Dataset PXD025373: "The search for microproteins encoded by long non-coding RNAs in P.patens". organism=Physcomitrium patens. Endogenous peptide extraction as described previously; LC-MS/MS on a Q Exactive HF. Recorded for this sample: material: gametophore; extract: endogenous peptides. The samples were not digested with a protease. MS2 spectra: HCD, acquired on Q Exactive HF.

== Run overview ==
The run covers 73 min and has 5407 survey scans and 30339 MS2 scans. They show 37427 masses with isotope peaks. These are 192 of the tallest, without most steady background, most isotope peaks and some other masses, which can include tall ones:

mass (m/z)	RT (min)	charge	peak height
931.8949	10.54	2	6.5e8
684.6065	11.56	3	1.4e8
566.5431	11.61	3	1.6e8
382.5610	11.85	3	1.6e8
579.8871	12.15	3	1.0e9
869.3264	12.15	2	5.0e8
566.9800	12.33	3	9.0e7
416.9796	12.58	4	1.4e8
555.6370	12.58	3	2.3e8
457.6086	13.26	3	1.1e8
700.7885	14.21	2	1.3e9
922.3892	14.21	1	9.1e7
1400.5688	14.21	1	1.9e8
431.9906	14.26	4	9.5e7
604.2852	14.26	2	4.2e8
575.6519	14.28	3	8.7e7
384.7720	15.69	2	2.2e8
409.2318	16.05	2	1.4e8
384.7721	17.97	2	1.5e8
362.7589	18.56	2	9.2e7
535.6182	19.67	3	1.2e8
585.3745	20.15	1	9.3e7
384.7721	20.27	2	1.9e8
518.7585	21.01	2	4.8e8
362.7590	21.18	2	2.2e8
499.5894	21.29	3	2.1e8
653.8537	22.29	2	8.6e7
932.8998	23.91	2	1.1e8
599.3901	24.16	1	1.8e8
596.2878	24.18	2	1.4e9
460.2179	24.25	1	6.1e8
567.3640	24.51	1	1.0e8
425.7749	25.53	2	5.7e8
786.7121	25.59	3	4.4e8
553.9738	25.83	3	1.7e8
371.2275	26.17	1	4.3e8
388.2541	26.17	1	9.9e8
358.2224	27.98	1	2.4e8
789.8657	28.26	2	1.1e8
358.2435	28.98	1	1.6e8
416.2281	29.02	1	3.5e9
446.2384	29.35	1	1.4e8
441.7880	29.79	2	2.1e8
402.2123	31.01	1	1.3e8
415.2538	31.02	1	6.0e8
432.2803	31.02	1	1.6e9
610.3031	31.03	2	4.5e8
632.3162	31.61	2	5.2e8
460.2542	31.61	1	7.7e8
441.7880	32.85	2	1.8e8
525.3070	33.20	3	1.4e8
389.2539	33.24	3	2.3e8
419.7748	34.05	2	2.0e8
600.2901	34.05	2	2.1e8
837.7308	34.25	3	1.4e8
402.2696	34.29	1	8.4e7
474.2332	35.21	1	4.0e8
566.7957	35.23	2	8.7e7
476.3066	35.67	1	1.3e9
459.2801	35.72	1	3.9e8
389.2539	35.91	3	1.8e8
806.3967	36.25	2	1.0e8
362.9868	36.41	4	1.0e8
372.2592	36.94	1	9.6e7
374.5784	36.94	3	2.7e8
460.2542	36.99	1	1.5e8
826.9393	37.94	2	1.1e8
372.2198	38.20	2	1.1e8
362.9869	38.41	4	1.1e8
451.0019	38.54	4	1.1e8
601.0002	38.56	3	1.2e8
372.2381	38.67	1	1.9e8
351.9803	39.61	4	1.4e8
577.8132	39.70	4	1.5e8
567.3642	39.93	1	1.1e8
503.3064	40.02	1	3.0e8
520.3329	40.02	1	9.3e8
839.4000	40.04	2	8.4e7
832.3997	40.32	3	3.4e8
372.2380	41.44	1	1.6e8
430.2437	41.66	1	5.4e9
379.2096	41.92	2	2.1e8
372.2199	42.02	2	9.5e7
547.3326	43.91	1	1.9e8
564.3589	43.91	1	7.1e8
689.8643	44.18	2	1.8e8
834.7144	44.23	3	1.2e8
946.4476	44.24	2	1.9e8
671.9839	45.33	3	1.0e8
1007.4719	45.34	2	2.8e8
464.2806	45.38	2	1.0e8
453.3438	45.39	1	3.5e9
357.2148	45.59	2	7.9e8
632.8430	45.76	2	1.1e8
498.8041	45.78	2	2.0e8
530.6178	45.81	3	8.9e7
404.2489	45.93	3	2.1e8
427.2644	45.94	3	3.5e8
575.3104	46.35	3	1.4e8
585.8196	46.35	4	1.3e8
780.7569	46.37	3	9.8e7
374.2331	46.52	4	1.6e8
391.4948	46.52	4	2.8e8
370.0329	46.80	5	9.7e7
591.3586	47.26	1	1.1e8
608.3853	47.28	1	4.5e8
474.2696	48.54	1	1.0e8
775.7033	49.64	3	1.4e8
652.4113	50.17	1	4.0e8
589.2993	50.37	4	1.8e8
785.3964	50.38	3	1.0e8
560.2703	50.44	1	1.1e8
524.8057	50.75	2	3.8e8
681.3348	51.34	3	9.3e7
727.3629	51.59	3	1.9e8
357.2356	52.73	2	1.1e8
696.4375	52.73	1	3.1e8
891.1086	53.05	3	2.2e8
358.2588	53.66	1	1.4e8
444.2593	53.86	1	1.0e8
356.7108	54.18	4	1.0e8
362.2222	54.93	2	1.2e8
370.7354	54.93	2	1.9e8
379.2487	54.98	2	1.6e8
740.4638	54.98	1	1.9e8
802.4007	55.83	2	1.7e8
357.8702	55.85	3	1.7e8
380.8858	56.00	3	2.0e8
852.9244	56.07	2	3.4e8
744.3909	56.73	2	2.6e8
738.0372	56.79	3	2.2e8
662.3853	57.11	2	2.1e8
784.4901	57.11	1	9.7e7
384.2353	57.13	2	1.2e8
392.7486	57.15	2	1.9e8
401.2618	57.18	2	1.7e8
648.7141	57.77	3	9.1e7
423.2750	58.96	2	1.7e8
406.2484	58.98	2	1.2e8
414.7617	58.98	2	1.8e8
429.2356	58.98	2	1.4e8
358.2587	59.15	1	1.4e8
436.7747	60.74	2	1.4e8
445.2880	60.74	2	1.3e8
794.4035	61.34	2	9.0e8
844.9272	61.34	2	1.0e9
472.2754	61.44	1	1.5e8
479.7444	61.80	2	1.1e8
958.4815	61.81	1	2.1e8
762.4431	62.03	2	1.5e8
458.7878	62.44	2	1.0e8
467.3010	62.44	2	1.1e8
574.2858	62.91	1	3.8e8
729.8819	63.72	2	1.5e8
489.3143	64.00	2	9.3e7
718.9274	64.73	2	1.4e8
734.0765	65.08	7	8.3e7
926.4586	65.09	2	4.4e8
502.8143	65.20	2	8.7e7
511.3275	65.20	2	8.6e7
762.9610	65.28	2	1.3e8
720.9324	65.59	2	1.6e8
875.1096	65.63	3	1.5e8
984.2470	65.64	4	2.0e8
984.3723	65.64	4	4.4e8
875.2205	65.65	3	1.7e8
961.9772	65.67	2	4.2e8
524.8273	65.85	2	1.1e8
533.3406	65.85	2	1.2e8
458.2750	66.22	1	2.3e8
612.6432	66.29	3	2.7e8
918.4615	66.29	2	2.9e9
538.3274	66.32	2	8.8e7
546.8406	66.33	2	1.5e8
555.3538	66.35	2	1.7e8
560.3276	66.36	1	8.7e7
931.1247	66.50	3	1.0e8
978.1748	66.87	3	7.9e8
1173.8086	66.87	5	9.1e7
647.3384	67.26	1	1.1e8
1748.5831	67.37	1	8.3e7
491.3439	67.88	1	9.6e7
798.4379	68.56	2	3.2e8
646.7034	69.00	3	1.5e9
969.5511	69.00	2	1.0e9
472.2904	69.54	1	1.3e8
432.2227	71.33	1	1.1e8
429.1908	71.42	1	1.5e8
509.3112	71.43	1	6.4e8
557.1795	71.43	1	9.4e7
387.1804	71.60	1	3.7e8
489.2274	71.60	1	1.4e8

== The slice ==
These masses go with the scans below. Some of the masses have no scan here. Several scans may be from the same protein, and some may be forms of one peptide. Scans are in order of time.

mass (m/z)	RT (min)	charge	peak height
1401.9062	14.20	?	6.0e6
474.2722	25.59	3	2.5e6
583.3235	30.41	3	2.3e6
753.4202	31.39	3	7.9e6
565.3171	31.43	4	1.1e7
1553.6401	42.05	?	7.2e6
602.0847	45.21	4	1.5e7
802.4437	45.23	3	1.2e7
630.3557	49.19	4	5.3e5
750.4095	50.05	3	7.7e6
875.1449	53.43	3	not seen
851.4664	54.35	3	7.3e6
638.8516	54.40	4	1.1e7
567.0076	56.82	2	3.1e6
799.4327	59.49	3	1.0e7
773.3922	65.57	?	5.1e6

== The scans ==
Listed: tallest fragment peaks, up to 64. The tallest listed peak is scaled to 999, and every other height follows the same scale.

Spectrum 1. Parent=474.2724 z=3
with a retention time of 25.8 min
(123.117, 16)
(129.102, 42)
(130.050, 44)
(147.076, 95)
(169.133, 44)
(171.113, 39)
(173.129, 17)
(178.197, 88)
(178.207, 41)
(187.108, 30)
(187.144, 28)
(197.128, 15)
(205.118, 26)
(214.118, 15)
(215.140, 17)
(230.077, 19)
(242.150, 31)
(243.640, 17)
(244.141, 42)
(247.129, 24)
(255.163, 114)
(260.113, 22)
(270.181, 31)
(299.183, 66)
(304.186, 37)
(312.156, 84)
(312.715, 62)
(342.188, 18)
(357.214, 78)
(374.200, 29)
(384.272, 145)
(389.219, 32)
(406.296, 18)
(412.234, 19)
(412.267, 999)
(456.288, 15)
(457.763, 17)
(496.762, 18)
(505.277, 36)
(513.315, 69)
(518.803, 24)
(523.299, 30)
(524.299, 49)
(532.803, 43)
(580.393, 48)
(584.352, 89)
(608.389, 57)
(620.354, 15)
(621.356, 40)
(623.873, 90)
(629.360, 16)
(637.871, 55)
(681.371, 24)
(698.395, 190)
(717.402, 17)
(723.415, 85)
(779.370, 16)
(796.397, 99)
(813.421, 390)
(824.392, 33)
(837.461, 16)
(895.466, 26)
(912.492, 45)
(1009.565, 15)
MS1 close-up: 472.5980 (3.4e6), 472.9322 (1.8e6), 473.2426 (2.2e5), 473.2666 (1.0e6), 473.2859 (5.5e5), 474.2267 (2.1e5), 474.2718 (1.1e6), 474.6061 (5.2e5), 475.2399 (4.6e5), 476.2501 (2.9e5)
Peptide matches:
1. RAAIPVDNARPLQ (confidence 99%)
Annotated peaks: y1 at 147.076; y3 at 357.214; y4 at 513.315; y5 at 584.352; y6 at 698.395; y7 at 813.421; y8 at 912.492; y9^2 at 505.277; b3 at 299.183; b4 at 412.267; b5^2 at 255.163; b6 at 608.389; b7 at 723.415; b8 at 837.461; b10^2 at 532.803; b12^2 at 637.871; y1-17 at 130.050; y2-18 at 242.150; y6-17 at 681.371; y7-17 at 796.397; y8-17 at 895.466; y9-17^2 at 496.762; b12-17^2 at 629.360; a4 at 384.272; a6 at 580.393; internal PV-28 at 169.133; internal PV at 197.128; internal DN at 230.077; internal PVD at 312.156; internal NAR at 342.188

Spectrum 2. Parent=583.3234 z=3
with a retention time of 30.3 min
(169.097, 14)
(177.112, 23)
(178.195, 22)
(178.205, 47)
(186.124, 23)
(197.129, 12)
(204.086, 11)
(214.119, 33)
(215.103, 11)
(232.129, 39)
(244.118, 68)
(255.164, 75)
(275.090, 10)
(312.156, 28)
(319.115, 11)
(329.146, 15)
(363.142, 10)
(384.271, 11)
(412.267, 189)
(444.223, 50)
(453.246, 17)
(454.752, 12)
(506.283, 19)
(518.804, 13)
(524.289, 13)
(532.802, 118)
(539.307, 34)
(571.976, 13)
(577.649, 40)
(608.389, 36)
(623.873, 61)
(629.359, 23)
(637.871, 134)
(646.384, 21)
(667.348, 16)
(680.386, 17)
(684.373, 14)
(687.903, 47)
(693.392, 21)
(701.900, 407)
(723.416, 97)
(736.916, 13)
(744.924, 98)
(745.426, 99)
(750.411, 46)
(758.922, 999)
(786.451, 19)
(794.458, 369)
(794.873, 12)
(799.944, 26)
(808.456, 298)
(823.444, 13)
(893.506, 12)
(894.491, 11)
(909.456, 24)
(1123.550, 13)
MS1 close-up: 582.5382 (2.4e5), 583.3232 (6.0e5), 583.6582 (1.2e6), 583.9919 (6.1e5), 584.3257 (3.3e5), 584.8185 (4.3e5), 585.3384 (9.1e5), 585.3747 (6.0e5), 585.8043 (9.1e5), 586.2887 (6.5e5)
Against scan 1, this peptide measures about 327.15 Da heavier. Shared peaks include that scan's b4, b5^2, b6, b7, b10^2 and b12^2. Moved by the same mass: scan 1's y3 to 684.373 (y6 here).
Peptide matches:
1. RAAIPVDNARPLQNVN (confidence 99%)
Annotated peaks: y2 at 232.129; y6 at 684.373; b4 at 412.267; b5^2 at 255.164; b6 at 608.389; b7 at 723.416; b9^2 at 454.752; b10^2 at 532.802; b12^2 at 637.871; b13^2 at 701.900; b14^2 at 758.922; b15^2 at 808.456; y2-18 at 214.119; y2-17 at 215.103; y3-17 at 329.146; y6-17 at 667.348; y7-17 at 823.444; y10-17 at 1123.550; b10-17^2 at 524.289; b12-17^2 at 629.359; b13-17^2 at 693.392; b14-17^2 at 750.411; b15-17^2 at 799.944; a4 at 384.271; prec-17^3 at 577.649; internal PV at 197.129; internal PVD at 312.156; internal PLQN at 453.246

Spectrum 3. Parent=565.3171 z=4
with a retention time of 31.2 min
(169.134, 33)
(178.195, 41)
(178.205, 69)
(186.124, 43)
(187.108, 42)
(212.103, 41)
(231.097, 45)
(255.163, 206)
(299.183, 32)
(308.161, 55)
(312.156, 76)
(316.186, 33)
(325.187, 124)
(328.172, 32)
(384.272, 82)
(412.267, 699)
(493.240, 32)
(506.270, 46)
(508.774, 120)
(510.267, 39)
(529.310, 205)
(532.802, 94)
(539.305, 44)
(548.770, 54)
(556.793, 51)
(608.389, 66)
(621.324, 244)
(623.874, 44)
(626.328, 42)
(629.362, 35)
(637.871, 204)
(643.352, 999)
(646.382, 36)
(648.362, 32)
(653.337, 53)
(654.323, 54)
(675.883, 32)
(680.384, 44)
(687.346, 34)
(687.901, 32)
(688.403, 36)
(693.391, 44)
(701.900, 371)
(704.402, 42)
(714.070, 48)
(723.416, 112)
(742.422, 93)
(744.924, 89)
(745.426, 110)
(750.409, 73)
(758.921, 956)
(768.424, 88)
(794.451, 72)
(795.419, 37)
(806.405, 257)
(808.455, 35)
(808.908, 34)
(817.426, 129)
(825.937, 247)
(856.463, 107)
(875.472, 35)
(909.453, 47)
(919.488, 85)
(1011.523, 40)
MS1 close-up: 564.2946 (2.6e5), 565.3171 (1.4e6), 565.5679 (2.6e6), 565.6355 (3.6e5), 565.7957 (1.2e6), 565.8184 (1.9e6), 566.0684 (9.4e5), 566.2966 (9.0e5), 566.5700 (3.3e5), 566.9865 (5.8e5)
Against scan 2, the neutral mass is about 510.29 Da heavier. Shared peaks include that scan's b5^2, b6, b7, b10^2, b12^2, b13^2, b14^2 and b15^2. Moved by the same mass: that scan's y2 to 742.422 (y7 here).
Peptide matches:
1. RAAIPVDNARPLQNVNGRPVT (confidence 99%)
Annotated peaks: y3 at 316.186; y5 at 529.310; y6 at 643.352; y7 at 742.422; y8 at 856.463; y12^2 at 675.883; y14^2 at 768.424; y15^2 at 825.937; y16^2 at 875.472; b3 at 299.183; b4 at 412.267; b5^2 at 255.163; b6 at 608.389; b7 at 723.416; b10^2 at 532.802; b12^2 at 637.871; b13^2 at 701.900; b14^2 at 758.921; b15^2 at 808.455; b15^3 at 539.305; b18^3 at 648.362; y6-17 at 626.328; y15-17^2 at 817.426; b12-17^2 at 629.362; b13-17^2 at 693.391; b14-17^2 at 750.409; a4 at 384.272; internal PVD at 312.156; internal NGR at 328.172; internal PVDNAR at 653.337

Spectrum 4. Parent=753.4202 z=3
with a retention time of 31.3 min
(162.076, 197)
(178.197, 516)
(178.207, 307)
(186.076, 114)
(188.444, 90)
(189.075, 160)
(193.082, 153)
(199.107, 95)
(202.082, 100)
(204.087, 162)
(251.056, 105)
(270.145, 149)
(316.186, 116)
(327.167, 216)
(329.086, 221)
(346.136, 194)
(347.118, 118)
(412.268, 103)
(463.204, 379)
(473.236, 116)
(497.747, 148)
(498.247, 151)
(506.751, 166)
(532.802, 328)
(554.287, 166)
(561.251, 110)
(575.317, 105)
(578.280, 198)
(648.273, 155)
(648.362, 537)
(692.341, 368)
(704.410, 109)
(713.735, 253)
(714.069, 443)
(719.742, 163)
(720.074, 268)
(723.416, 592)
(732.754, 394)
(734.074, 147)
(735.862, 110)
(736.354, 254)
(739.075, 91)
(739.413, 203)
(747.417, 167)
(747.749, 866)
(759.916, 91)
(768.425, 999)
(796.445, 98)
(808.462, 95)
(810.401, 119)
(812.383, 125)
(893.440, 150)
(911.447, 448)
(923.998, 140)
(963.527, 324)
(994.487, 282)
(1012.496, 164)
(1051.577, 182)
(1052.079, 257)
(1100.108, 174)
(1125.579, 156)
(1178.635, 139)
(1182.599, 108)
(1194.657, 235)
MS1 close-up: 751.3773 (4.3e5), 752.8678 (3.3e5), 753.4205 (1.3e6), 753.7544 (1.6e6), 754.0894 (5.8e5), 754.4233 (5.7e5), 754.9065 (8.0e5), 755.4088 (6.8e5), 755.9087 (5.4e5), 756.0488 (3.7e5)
Same neutral mass as scan 3, in a different charge state and at about the same time. Recurring here: scan 3's b4, b7, b10^2, b15^2, y3 and y14^2.
Peptide matches:
1. RAAIPVDNARPLQNVNGRPVT (confidence 90%)
Annotated peaks: y3 at 316.186; y11 at 1194.657; y14^2 at 768.425; y17^2 at 923.998; y20^2 at 1051.577; b4 at 412.268; b7 at 723.416; b10^2 at 532.802; b15^2 at 808.462; y14-17^2 at 759.916; b18-17^2 at 963.527; prec-18^3 at 747.417; prec-17^3 at 747.749; y20^2 13C at 1052.079

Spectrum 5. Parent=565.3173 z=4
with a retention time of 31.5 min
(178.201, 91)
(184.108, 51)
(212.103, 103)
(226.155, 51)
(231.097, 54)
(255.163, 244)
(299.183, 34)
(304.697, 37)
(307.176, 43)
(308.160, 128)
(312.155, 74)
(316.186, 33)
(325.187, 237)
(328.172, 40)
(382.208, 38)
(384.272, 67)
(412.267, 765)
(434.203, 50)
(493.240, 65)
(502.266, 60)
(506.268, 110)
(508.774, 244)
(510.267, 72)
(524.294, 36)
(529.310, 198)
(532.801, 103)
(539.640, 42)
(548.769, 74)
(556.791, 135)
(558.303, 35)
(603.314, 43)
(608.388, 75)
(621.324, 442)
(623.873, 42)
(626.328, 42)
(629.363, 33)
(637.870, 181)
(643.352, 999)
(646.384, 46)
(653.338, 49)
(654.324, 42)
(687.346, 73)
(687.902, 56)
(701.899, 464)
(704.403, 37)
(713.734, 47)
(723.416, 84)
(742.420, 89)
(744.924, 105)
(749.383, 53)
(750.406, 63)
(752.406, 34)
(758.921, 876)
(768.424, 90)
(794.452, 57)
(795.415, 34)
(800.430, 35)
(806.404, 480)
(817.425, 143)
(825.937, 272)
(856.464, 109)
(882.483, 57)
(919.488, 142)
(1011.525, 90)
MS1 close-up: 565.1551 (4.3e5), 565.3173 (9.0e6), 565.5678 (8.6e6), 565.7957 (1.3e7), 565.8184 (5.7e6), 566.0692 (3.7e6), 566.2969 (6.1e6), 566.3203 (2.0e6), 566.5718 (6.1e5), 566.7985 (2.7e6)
The same precursor as scan 3 and at about the same time. Recurring here: scan 3's b14^2, y3, y5, y6, y7, y8, y14^2 and y15^2.
Peptide matches:
1. RAAIPVDNARPLQNVNGRPVT (confidence 99%)
Annotated peaks: y3 at 316.186; y5 at 529.310; y6 at 643.352; y7 at 742.420; y8 at 856.464; y14^2 at 768.424; y15^2 at 825.937; b3 at 299.183; b4 at 412.267; b5^2 at 255.163; b6 at 608.388; b6^2 at 304.697; b7 at 723.416; b10^2 at 532.801; b12^2 at 637.870; b13^2 at 701.899; b14^2 at 758.921; b20^3 at 713.734; y6-17 at 626.328; y15-17^2 at 817.425; b12-17^2 at 629.363; b14-17^2 at 750.406; a4 at 384.272; internal PVD at 312.155; internal NGR at 328.172; internal PVDNAR at 653.338

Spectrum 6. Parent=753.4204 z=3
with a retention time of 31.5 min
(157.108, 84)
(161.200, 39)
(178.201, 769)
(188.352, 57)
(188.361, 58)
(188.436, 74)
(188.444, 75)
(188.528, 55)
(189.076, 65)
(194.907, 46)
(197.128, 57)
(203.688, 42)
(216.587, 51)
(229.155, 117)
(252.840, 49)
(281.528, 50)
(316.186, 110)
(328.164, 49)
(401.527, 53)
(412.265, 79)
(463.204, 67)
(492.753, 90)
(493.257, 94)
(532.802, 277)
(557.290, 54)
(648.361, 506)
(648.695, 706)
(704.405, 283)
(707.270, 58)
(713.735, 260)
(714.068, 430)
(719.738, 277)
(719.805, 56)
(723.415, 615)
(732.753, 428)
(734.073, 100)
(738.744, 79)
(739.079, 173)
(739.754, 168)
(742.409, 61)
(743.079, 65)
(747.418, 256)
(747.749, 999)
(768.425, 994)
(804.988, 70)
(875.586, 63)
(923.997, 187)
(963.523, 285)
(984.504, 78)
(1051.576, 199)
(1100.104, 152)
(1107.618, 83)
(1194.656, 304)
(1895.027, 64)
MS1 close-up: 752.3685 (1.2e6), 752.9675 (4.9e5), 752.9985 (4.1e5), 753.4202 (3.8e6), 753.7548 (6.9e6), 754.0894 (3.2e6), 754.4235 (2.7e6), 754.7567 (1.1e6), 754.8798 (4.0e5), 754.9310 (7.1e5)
Same neutral mass as scan 3, in a different charge state and at about the same time. The peaks in common include scan 3's b4, b7, b10^2, y3 and y14^2.
Peptide matches:
1. RAAIPVDNARPLQNVNGRPVT (confidence 90%)
Annotated peaks: y3 at 316.186; y11 at 1194.656; y14^2 at 768.425; y17^2 at 923.997; y20^2 at 1051.576; b4 at 412.265; b7 at 723.415; b10^2 at 532.802; b18-17^2 at 963.523; prec-18^3 at 747.418; prec-17^3 at 747.749; internal PV at 197.128; internal NVN at 328.164

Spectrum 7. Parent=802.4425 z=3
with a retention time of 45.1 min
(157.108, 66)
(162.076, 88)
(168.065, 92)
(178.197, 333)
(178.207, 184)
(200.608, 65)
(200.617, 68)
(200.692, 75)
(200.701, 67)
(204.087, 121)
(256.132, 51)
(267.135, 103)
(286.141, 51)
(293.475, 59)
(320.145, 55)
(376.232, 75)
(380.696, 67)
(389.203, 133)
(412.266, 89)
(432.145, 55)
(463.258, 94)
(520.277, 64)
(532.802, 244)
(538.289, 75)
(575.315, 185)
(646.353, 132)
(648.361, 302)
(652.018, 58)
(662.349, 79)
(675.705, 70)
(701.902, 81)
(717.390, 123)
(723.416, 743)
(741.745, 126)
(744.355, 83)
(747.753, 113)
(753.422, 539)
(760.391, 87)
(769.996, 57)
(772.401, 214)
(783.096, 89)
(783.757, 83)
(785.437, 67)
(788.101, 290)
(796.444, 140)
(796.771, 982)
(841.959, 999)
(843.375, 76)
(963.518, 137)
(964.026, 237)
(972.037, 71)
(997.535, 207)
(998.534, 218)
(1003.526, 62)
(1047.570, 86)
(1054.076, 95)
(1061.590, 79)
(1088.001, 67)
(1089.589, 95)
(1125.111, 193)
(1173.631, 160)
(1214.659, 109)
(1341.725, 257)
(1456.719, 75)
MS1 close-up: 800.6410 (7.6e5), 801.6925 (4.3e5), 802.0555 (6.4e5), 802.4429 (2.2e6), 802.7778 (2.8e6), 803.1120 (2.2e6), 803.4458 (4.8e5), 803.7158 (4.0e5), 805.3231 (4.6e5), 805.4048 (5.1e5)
Compared with scan 5, the neutral mass is about 147.07 Da heavier. The peaks in common include scan 5's b4, b7, b10^2 and b13^2. Moved by the same mass, divided by the ion's charge: that scan's y3 to 463.258 (y4 here), y8 to 1003.526 (y9 here), y14^2 to 841.959 (y15^2 here).
Peptide matches:
1. RAAIPVDNARPLQNVNGRPVTF (confidence 90%)
Annotated peaks: y2 at 267.135; y4 at 463.258; y9 at 1003.526; y12 at 1341.725; y15^2 at 841.959; y18^2 at 997.535; y19^2 at 1054.076; y20^2 at 1089.589; y21^2 at 1125.111; b4 at 412.266; b7 at 723.416; b10^2 at 532.802; b13^2 at 701.902; b18^2 at 972.037; b10-17 at 1047.570; b18-17^2 at 963.518; b20-17^2 at 1061.590; prec-18^3 at 796.444; prec-17^3 at 796.771; b18-17^2 13C at 964.026

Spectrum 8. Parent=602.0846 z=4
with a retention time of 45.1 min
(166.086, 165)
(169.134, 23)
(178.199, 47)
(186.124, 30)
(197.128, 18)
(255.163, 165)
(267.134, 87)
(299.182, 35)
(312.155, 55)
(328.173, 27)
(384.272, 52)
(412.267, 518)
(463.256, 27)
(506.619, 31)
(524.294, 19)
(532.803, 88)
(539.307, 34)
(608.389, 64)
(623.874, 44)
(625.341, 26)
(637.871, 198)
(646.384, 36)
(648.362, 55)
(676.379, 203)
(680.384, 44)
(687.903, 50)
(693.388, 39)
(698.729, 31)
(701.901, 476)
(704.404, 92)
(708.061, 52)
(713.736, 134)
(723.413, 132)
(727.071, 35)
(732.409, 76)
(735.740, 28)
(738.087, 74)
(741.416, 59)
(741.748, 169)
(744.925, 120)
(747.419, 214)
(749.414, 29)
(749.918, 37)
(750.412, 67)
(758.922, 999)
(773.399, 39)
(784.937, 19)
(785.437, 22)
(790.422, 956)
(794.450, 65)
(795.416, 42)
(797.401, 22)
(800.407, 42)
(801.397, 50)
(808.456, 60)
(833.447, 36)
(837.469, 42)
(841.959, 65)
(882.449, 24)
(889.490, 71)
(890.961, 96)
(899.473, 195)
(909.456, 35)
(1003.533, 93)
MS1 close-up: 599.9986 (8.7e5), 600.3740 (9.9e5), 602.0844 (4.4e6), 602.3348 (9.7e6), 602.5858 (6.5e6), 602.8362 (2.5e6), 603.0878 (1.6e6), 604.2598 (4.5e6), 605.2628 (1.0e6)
The same neutral mass as scan 7, at another charge and at about the same time. Recurring here: that scan's b4, b7, b10^2, b13^2, y2, y4, y9 and y15^2.
Peptide matches:
1. RAAIPVDNARPLQNVNGRPVTF (confidence 99%)
Annotated peaks: y1 at 166.086; y2 at 267.134; y4 at 463.256; y6 at 676.379; y7 at 790.422; y8 at 889.490; y9 at 1003.533; y13^2 at 749.414; y14^2 at 784.937; y15^2 at 841.959; y16^2 at 899.473; y21^3 at 750.412; b3 at 299.182; b4 at 412.267; b5^2 at 255.163; b6 at 608.389; b7 at 723.413; b10^2 at 532.803; b12^2 at 637.871; b13^2 at 701.901; b14^2 at 758.922; b15^2 at 808.456; b15^3 at 539.307; b18^3 at 648.362; b20^3 at 713.736; b21^3 at 747.419; y7-17 at 773.399; y15-17^2 at 833.447; y16-17^2 at 890.961; b10-17^2 at 524.294; b13-17^2 at 693.388; b14-18^2 at 749.918; a4 at 384.272; internal PV-28 at 169.134; internal PV at 197.128; internal PVD at 312.155; internal NGR at 328.173; y14^2 13C at 785.437

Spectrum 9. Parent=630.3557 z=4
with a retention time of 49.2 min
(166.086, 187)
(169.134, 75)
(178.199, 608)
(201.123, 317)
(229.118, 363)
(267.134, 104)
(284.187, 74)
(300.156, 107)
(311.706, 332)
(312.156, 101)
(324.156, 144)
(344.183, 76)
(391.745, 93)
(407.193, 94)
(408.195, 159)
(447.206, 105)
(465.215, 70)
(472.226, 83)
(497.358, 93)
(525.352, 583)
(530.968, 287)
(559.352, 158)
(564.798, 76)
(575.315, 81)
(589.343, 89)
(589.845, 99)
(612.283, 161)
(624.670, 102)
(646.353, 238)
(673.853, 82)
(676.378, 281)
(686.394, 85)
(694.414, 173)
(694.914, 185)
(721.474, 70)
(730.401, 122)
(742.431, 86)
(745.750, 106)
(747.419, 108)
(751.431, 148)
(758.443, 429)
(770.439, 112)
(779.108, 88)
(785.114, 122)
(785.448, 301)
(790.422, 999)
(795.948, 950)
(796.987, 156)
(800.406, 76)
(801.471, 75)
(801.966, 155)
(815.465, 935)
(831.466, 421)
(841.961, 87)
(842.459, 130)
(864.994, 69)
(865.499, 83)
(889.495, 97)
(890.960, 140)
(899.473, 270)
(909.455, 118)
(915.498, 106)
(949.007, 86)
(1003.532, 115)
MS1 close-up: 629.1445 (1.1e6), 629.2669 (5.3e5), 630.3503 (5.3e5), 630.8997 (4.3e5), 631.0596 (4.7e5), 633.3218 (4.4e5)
Compared with scan 8, the neutral mass is about 113.08 Da heavier. The peaks in common include scan 8's y1, y2, y6, y7, y8, y9, y15^2 and y16^2. Shifted by that mass, divided by the ion's charge: scan 8's b4 to 525.352 (b5 here), b5^2 to 311.706 (b6^2 here), b6 to 721.474 (b7 here), b10^2 to 589.343 (b11^2 here), b12^2 to 694.414 (b13^2 here).
Peptide matches:
1. LRAAIPVDNARPLQNVNGRPVTF (confidence 99%)
Annotated peaks: y1 at 166.086; y2 at 267.134; y6 at 676.378; y7 at 790.422; y8 at 889.495; y9 at 1003.532; y15^2 at 841.961; y16^2 at 899.473; y17^2 at 949.007; b5 at 525.352; b6^2 at 311.706; b7 at 721.474; b11^2 at 589.343; b13^2 at 694.414; b14^2 at 758.443; b15^2 at 815.465; b16^2 at 864.994; b21^3 at 751.431; b22^3 at 785.114; y16-17^2 at 890.960; a5 at 497.358; internal VT at 201.123; internal PVD at 312.156; b11^2 13C at 589.845; b13^2 13C at 694.914; b22^3 13C at 785.448; y15^2 13C at 842.459; b16^2 13C at 865.499

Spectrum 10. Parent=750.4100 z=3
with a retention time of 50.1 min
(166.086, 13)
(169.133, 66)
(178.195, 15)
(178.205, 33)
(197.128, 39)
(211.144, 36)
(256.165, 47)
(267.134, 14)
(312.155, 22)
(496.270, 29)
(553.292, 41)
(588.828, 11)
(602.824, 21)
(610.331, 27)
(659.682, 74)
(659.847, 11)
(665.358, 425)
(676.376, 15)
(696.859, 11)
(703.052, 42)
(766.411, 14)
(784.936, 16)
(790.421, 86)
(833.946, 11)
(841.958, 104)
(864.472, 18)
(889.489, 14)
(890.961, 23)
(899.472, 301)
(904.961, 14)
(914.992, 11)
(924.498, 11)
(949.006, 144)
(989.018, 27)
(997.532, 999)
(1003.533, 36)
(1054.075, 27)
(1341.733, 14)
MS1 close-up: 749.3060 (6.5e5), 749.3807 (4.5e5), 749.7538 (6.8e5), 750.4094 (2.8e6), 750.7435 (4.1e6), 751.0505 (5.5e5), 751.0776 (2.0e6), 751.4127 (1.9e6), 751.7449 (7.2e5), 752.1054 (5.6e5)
Relative to scan 7, the neutral mass is about 156.10 Da lighter. Recurring here: that scan's y2, y9, y12, y15^2, y18^2 and y19^2. Shifted by that mass: scan 7's b4 to 256.165 (b3 here).
Peptide matches:
1. AAIPVDNARPLQNVNGRPVTF (confidence 99%)
Annotated peaks: y1 at 166.086; y2 at 267.134; y6 at 676.376; y7 at 790.421; y8 at 889.489; y9 at 1003.533; y12 at 1341.733; y14^2 at 784.936; y15^2 at 841.958; y16^2 at 899.472; y17^2 at 949.006; y18^2 at 997.532; y18^3 at 665.358; y19^2 at 1054.075; y19^3 at 703.052; b3 at 256.165; y16-17^2 at 890.961; y18-17^2 at 989.018; internal PV-28 at 169.133; internal PV at 197.128; internal IP at 211.144; internal PVD at 312.155

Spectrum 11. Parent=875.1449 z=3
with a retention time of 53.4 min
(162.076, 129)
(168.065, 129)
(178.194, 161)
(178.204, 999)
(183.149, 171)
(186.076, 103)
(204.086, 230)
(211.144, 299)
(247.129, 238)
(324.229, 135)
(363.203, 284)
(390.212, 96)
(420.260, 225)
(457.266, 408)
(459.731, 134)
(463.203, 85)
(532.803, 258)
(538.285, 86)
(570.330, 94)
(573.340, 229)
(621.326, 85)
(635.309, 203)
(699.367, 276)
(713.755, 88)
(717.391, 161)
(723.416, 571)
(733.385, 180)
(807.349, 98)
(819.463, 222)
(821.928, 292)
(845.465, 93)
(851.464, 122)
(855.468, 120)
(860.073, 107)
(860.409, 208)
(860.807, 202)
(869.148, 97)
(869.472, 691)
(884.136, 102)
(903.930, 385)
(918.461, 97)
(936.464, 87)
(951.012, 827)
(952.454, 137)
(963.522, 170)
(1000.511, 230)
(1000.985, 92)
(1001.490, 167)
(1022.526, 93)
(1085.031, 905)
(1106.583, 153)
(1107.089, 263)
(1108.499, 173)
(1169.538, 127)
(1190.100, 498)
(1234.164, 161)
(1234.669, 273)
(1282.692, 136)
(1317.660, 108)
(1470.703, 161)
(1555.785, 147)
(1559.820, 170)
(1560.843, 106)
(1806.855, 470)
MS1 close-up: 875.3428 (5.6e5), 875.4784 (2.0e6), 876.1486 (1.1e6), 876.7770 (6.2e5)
Relative to scan 8, this peptide measures about 218.10 Da heavier. The peaks in common include scan 8's b7 and b10^2. Moved by the same mass, divided by the ion's charge: that scan's y15^2 to 951.012 (y17^2 here).
Peptide matches:
1. RAAIPVDNARPLQNVNGRPVTFFA (confidence 60%)
Annotated peaks: y14 at 1559.820; y17^2 at 951.012; y20^2 at 1106.583; y23^2 at 1234.164; b7 at 723.416; b10^2 at 532.803; b18-17^2 at 963.522; prec-18^3 at 869.148; prec-17^3 at 869.472; y20^2 13C at 1107.089; y23^2 13C at 1234.669

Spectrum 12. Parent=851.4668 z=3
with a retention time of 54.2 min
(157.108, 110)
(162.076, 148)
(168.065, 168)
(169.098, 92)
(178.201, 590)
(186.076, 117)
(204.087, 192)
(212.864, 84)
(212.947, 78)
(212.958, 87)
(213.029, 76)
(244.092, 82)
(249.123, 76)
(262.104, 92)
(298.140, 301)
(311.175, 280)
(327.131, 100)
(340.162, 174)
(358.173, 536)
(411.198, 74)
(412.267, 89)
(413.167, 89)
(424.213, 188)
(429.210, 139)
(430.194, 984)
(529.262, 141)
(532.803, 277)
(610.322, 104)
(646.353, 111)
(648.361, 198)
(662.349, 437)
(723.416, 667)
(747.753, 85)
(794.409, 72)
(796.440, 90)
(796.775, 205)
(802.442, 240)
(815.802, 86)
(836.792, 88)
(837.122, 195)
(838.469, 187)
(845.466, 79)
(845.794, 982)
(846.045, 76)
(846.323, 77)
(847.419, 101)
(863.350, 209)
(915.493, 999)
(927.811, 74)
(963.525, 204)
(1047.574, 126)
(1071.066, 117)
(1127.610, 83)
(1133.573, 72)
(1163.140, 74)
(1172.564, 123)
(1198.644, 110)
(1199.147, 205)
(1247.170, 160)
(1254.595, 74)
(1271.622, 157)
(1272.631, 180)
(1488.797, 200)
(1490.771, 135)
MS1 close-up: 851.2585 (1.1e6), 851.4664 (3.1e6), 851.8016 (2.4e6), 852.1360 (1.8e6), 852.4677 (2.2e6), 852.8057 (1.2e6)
Relative to scan 8, the neutral mass is about 147.07 Da heavier. The peaks in common include scan 8's b4, b7 and b10^2. Shifted by that mass, divided by the ion's charge: scan 8's y4 to 610.322 (y5 here), y15^2 to 915.493 (y16^2 here).
Peptide matches:
1. RAAIPVDNARPLQNVNGRPVTFF (confidence 90%)
Annotated peaks: y5 at 610.322; y13 at 1488.797; y16^2 at 915.493; y19^2 at 1071.066; y20^2 at 1127.610; y22^2 at 1198.644; b4 at 412.267; b7 at 723.416; b10^2 at 532.803; y10-17 at 1133.573; b10-17 at 1047.574; b18-17^2 at 963.525; prec-18^3 at 845.466; prec-17^3 at 845.794; y22^2 13C at 1199.147

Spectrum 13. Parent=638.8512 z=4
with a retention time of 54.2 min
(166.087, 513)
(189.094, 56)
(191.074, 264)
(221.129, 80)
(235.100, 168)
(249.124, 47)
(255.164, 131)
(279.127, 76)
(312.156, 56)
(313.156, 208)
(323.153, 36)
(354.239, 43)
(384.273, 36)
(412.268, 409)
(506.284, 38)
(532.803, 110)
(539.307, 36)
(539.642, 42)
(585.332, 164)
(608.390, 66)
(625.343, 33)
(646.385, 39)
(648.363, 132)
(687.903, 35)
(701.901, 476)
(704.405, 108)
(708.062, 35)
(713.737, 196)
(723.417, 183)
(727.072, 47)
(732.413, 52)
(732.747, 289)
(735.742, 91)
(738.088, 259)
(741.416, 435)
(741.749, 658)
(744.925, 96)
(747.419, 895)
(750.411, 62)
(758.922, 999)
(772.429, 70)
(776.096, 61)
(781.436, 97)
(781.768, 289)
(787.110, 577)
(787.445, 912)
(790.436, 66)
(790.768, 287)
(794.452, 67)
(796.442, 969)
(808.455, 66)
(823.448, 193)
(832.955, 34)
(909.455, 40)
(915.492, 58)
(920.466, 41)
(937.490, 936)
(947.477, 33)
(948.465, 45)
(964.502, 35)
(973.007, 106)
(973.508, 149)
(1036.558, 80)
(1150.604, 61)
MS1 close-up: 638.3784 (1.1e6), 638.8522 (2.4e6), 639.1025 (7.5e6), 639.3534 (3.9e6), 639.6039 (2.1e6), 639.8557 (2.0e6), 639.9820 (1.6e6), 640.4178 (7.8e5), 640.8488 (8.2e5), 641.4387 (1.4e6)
Same neutral mass as scan 12, in a different charge state and at about the same time. The peaks in common include that scan's b4, b7, b10^2 and y16^2.
Peptide matches:
1. RAAIPVDNARPLQNVNGRPVTFF (confidence 99%)
Annotated peaks: y1 at 166.087; y2 at 313.156; y7 at 823.448; y8 at 937.490; y9 at 1036.558; y10 at 1150.604; y16^2 at 915.492; y17^2 at 973.007; b4 at 412.268; b5^2 at 255.164; b6 at 608.390; b7 at 723.417; b10^2 at 532.803; b13^2 at 701.901; b14^2 at 758.922; b14^3 at 506.284; b15^2 at 808.455; b15^3 at 539.307; b18^3 at 648.363; b20^3 at 713.737; b21^3 at 747.419; b22^3 at 796.442; y8-17 at 920.466; y17-17^2 at 964.502; b14-17^2 at 750.411; a4 at 384.273; internal TF-28 at 221.129; internal TF at 249.124; internal PVD at 312.156; b15^3 13C at 539.642; y17^2 13C at 973.508

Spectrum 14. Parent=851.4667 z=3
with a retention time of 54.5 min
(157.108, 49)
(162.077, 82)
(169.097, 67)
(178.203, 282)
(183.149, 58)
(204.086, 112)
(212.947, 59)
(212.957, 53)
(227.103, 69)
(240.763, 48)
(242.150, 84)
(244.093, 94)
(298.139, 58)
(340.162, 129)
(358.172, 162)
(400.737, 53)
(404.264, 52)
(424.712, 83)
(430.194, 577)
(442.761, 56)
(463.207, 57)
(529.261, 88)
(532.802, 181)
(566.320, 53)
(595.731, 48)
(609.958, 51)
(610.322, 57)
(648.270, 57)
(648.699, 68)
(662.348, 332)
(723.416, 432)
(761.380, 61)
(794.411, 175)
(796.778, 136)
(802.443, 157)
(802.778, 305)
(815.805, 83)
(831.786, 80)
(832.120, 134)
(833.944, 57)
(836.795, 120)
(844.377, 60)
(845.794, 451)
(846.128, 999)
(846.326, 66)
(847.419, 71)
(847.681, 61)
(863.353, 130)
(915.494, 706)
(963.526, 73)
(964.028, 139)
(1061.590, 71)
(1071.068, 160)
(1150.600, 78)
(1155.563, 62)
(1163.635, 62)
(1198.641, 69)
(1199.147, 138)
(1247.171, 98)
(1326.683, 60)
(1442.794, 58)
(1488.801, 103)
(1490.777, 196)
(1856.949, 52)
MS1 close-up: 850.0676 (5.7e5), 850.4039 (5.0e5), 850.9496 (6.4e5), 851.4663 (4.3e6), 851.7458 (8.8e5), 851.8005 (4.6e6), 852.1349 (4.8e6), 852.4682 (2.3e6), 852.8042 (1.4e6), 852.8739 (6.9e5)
Same precursor as scan 12 and at about the same time. Shared peaks include scan 12's b7, b10^2, y5, y13, y16^2, y19^2 and y22^2.
Peptide matches:
1. RAAIPVDNARPLQNVNGRPVTFF (confidence 90%)
Annotated peaks: y5 at 610.322; y10 at 1150.600; y13 at 1488.801; y16^2 at 915.494; y19^2 at 1071.068; y22^2 at 1198.641; b7 at 723.416; b10^2 at 532.802; b18-17^2 at 963.526; b20-17^2 at 1061.590; prec-17^3 at 845.794; prec-17^3 13C at 846.128; b18-17^2 13C at 964.028; y22^2 13C at 1199.147

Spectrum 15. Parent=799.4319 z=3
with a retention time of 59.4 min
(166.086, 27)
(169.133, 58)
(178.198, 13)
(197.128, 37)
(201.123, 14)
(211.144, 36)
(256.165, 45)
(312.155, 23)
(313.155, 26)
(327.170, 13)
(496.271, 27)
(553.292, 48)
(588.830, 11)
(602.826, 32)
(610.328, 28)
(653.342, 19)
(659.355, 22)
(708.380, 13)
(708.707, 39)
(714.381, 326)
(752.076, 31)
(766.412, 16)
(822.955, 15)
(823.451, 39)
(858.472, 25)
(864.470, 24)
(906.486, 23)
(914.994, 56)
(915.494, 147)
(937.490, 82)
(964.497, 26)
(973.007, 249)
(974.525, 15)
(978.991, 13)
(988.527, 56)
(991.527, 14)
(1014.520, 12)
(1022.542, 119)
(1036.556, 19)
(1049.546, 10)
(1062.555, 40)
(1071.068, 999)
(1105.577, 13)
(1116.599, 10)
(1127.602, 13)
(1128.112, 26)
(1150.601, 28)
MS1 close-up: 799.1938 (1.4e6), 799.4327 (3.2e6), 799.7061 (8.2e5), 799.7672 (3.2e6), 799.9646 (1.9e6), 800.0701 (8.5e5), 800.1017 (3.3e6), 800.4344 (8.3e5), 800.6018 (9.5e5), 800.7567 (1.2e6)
Against scan 10, the neutral mass is about 147.07 Da heavier. Recurring here: that scan's b3 and y1. Shifted by that mass, divided by the ion's charge: scan 10's y6 to 823.451 (y7 here), y7 to 937.490 (y8 here), y8 to 1036.556 (y9 here), y9 to 1150.601 (y10 here), y14^2 to 858.472 (y15^2 here).
Peptide matches:
1. AAIPVDNARPLQNVNGRPVTFF (confidence 99%)
Annotated peaks: y1 at 166.086; y2 at 313.155; y5 at 610.328; y7 at 823.451; y8 at 937.490; y9 at 1036.556; y10 at 1150.601; y14^2 at 822.955; y15^2 at 858.472; y16^2 at 915.494; y17^2 at 973.007; y18^2 at 1022.542; y19^2 at 1071.068; y19^3 at 714.381; y20^2 at 1127.602; y20^3 at 752.076; b3 at 256.165; y16-18^2 at 906.486; y17-17^2 at 964.497; y19-17^2 at 1062.555; b10-17 at 988.527; internal PV-28 at 169.133; internal PV at 197.128; internal VT at 201.123; internal IP at 211.144; internal PVD at 312.155; internal PVDNAR at 653.342; y20^2 13C at 1128.112

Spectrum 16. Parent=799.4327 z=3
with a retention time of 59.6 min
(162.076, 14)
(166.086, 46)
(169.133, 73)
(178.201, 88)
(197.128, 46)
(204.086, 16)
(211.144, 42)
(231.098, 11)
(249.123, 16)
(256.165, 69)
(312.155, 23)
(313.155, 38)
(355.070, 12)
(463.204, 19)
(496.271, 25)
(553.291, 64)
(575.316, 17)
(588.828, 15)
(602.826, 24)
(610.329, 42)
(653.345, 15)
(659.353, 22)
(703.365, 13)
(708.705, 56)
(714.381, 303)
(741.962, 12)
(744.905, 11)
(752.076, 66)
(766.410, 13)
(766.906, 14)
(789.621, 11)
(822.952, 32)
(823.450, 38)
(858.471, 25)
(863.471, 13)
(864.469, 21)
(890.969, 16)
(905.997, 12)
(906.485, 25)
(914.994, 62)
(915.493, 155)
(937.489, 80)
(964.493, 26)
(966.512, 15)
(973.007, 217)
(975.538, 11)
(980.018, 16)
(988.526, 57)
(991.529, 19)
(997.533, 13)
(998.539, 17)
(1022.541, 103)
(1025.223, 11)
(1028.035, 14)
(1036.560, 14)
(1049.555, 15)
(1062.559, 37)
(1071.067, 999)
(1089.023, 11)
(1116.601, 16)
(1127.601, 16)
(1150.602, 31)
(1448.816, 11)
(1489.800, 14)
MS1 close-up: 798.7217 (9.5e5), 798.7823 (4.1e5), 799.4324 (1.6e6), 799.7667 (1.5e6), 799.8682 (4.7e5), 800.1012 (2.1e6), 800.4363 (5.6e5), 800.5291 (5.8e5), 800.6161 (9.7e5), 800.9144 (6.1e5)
Same precursor as scan 15 and at about the same time. Shared peaks include scan 15's y15^2, y16^2, y17^2, y18^2, y19^2, y19^3, y20^2 and y20^3.
Peptide matches:
1. AAIPVDNARPLQNVNGRPVTFF (confidence 99%)
Annotated peaks: y1 at 166.086; y2 at 313.155; y5 at 610.329; y7 at 823.450; y8 at 937.489; y9 at 1036.560; y10 at 1150.602; y13^2 at 744.905; y14^2 at 822.952; y15^2 at 858.471; y16^2 at 915.493; y17^2 at 973.007; y18^2 at 1022.541; y19^2 at 1071.067; y19^3 at 714.381; y20^2 at 1127.601; y20^3 at 752.076; b3 at 256.165; y16-18^2 at 906.485; y17-17^2 at 964.493; y19-17^2 at 1062.559; b10-17 at 988.526; internal PV-28 at 169.133; internal PV at 197.128; internal IP at 211.144; internal TF at 249.123; internal PVD at 312.155

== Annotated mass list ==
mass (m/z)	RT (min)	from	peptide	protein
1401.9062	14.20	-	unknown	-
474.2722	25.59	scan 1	RAAIPVDNARPLQ	Alpha-carbonic anhydrase domain-containing protein (A0A7I4EI16)
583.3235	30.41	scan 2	RAAIPVDNARPLQNVN	Alpha-carbonic anhydrase domain-containing protein (A0A7I4EI16)
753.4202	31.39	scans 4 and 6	RAAIPVDNARPLQNVNGRPVT	Alpha-carbonic anhydrase domain-containing protein (A0A7I4EI16)
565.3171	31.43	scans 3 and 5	RAAIPVDNARPLQNVNGRPVT	Alpha-carbonic anhydrase domain-containing protein (A0A7I4EI16)
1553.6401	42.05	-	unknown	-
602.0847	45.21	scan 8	RAAIPVDNARPLQNVNGRPVTF	Alpha-carbonic anhydrase domain-containing protein (A0A7I4EI16)
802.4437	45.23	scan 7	RAAIPVDNARPLQNVNGRPVTF	Alpha-carbonic anhydrase domain-containing protein (A0A7I4EI16)
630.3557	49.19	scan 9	LRAAIPVDNARPLQNVNGRPVTF	Alpha-carbonic anhydrase domain-containing protein (A0A7I4EI16)
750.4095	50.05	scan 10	AAIPVDNARPLQNVNGRPVTF	Alpha-carbonic anhydrase domain-containing protein (A0A7I4EI16)
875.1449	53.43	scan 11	RAAIPVDNARPLQNVNGRPVTFFA (uncertain)	Alpha-carbonic anhydrase domain-containing protein (A0A7I4EI16), if the peptide is right
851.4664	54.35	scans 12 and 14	RAAIPVDNARPLQNVNGRPVTFF	Alpha-carbonic anhydrase domain-containing protein (A0A7I4EI16)
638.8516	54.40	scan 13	RAAIPVDNARPLQNVNGRPVTFF	Alpha-carbonic anhydrase domain-containing protein (A0A7I4EI16)
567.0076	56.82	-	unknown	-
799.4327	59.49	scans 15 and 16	AAIPVDNARPLQNVNGRPVTFF	Alpha-carbonic anhydrase domain-containing protein (A0A7I4EI16)
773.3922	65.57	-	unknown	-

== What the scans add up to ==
- Scans 1, 2, 3, 4, 5, 6, 7, 8, 9, 10, 12, 13, 14, 15 and 16: 8 peptides of Alpha-carbonic anhydrase domain-containing protein (LOC112284350, A0A7I4EI16). These scans cover residues 308-331 of its 333 residues. Scan 11 may belong here too.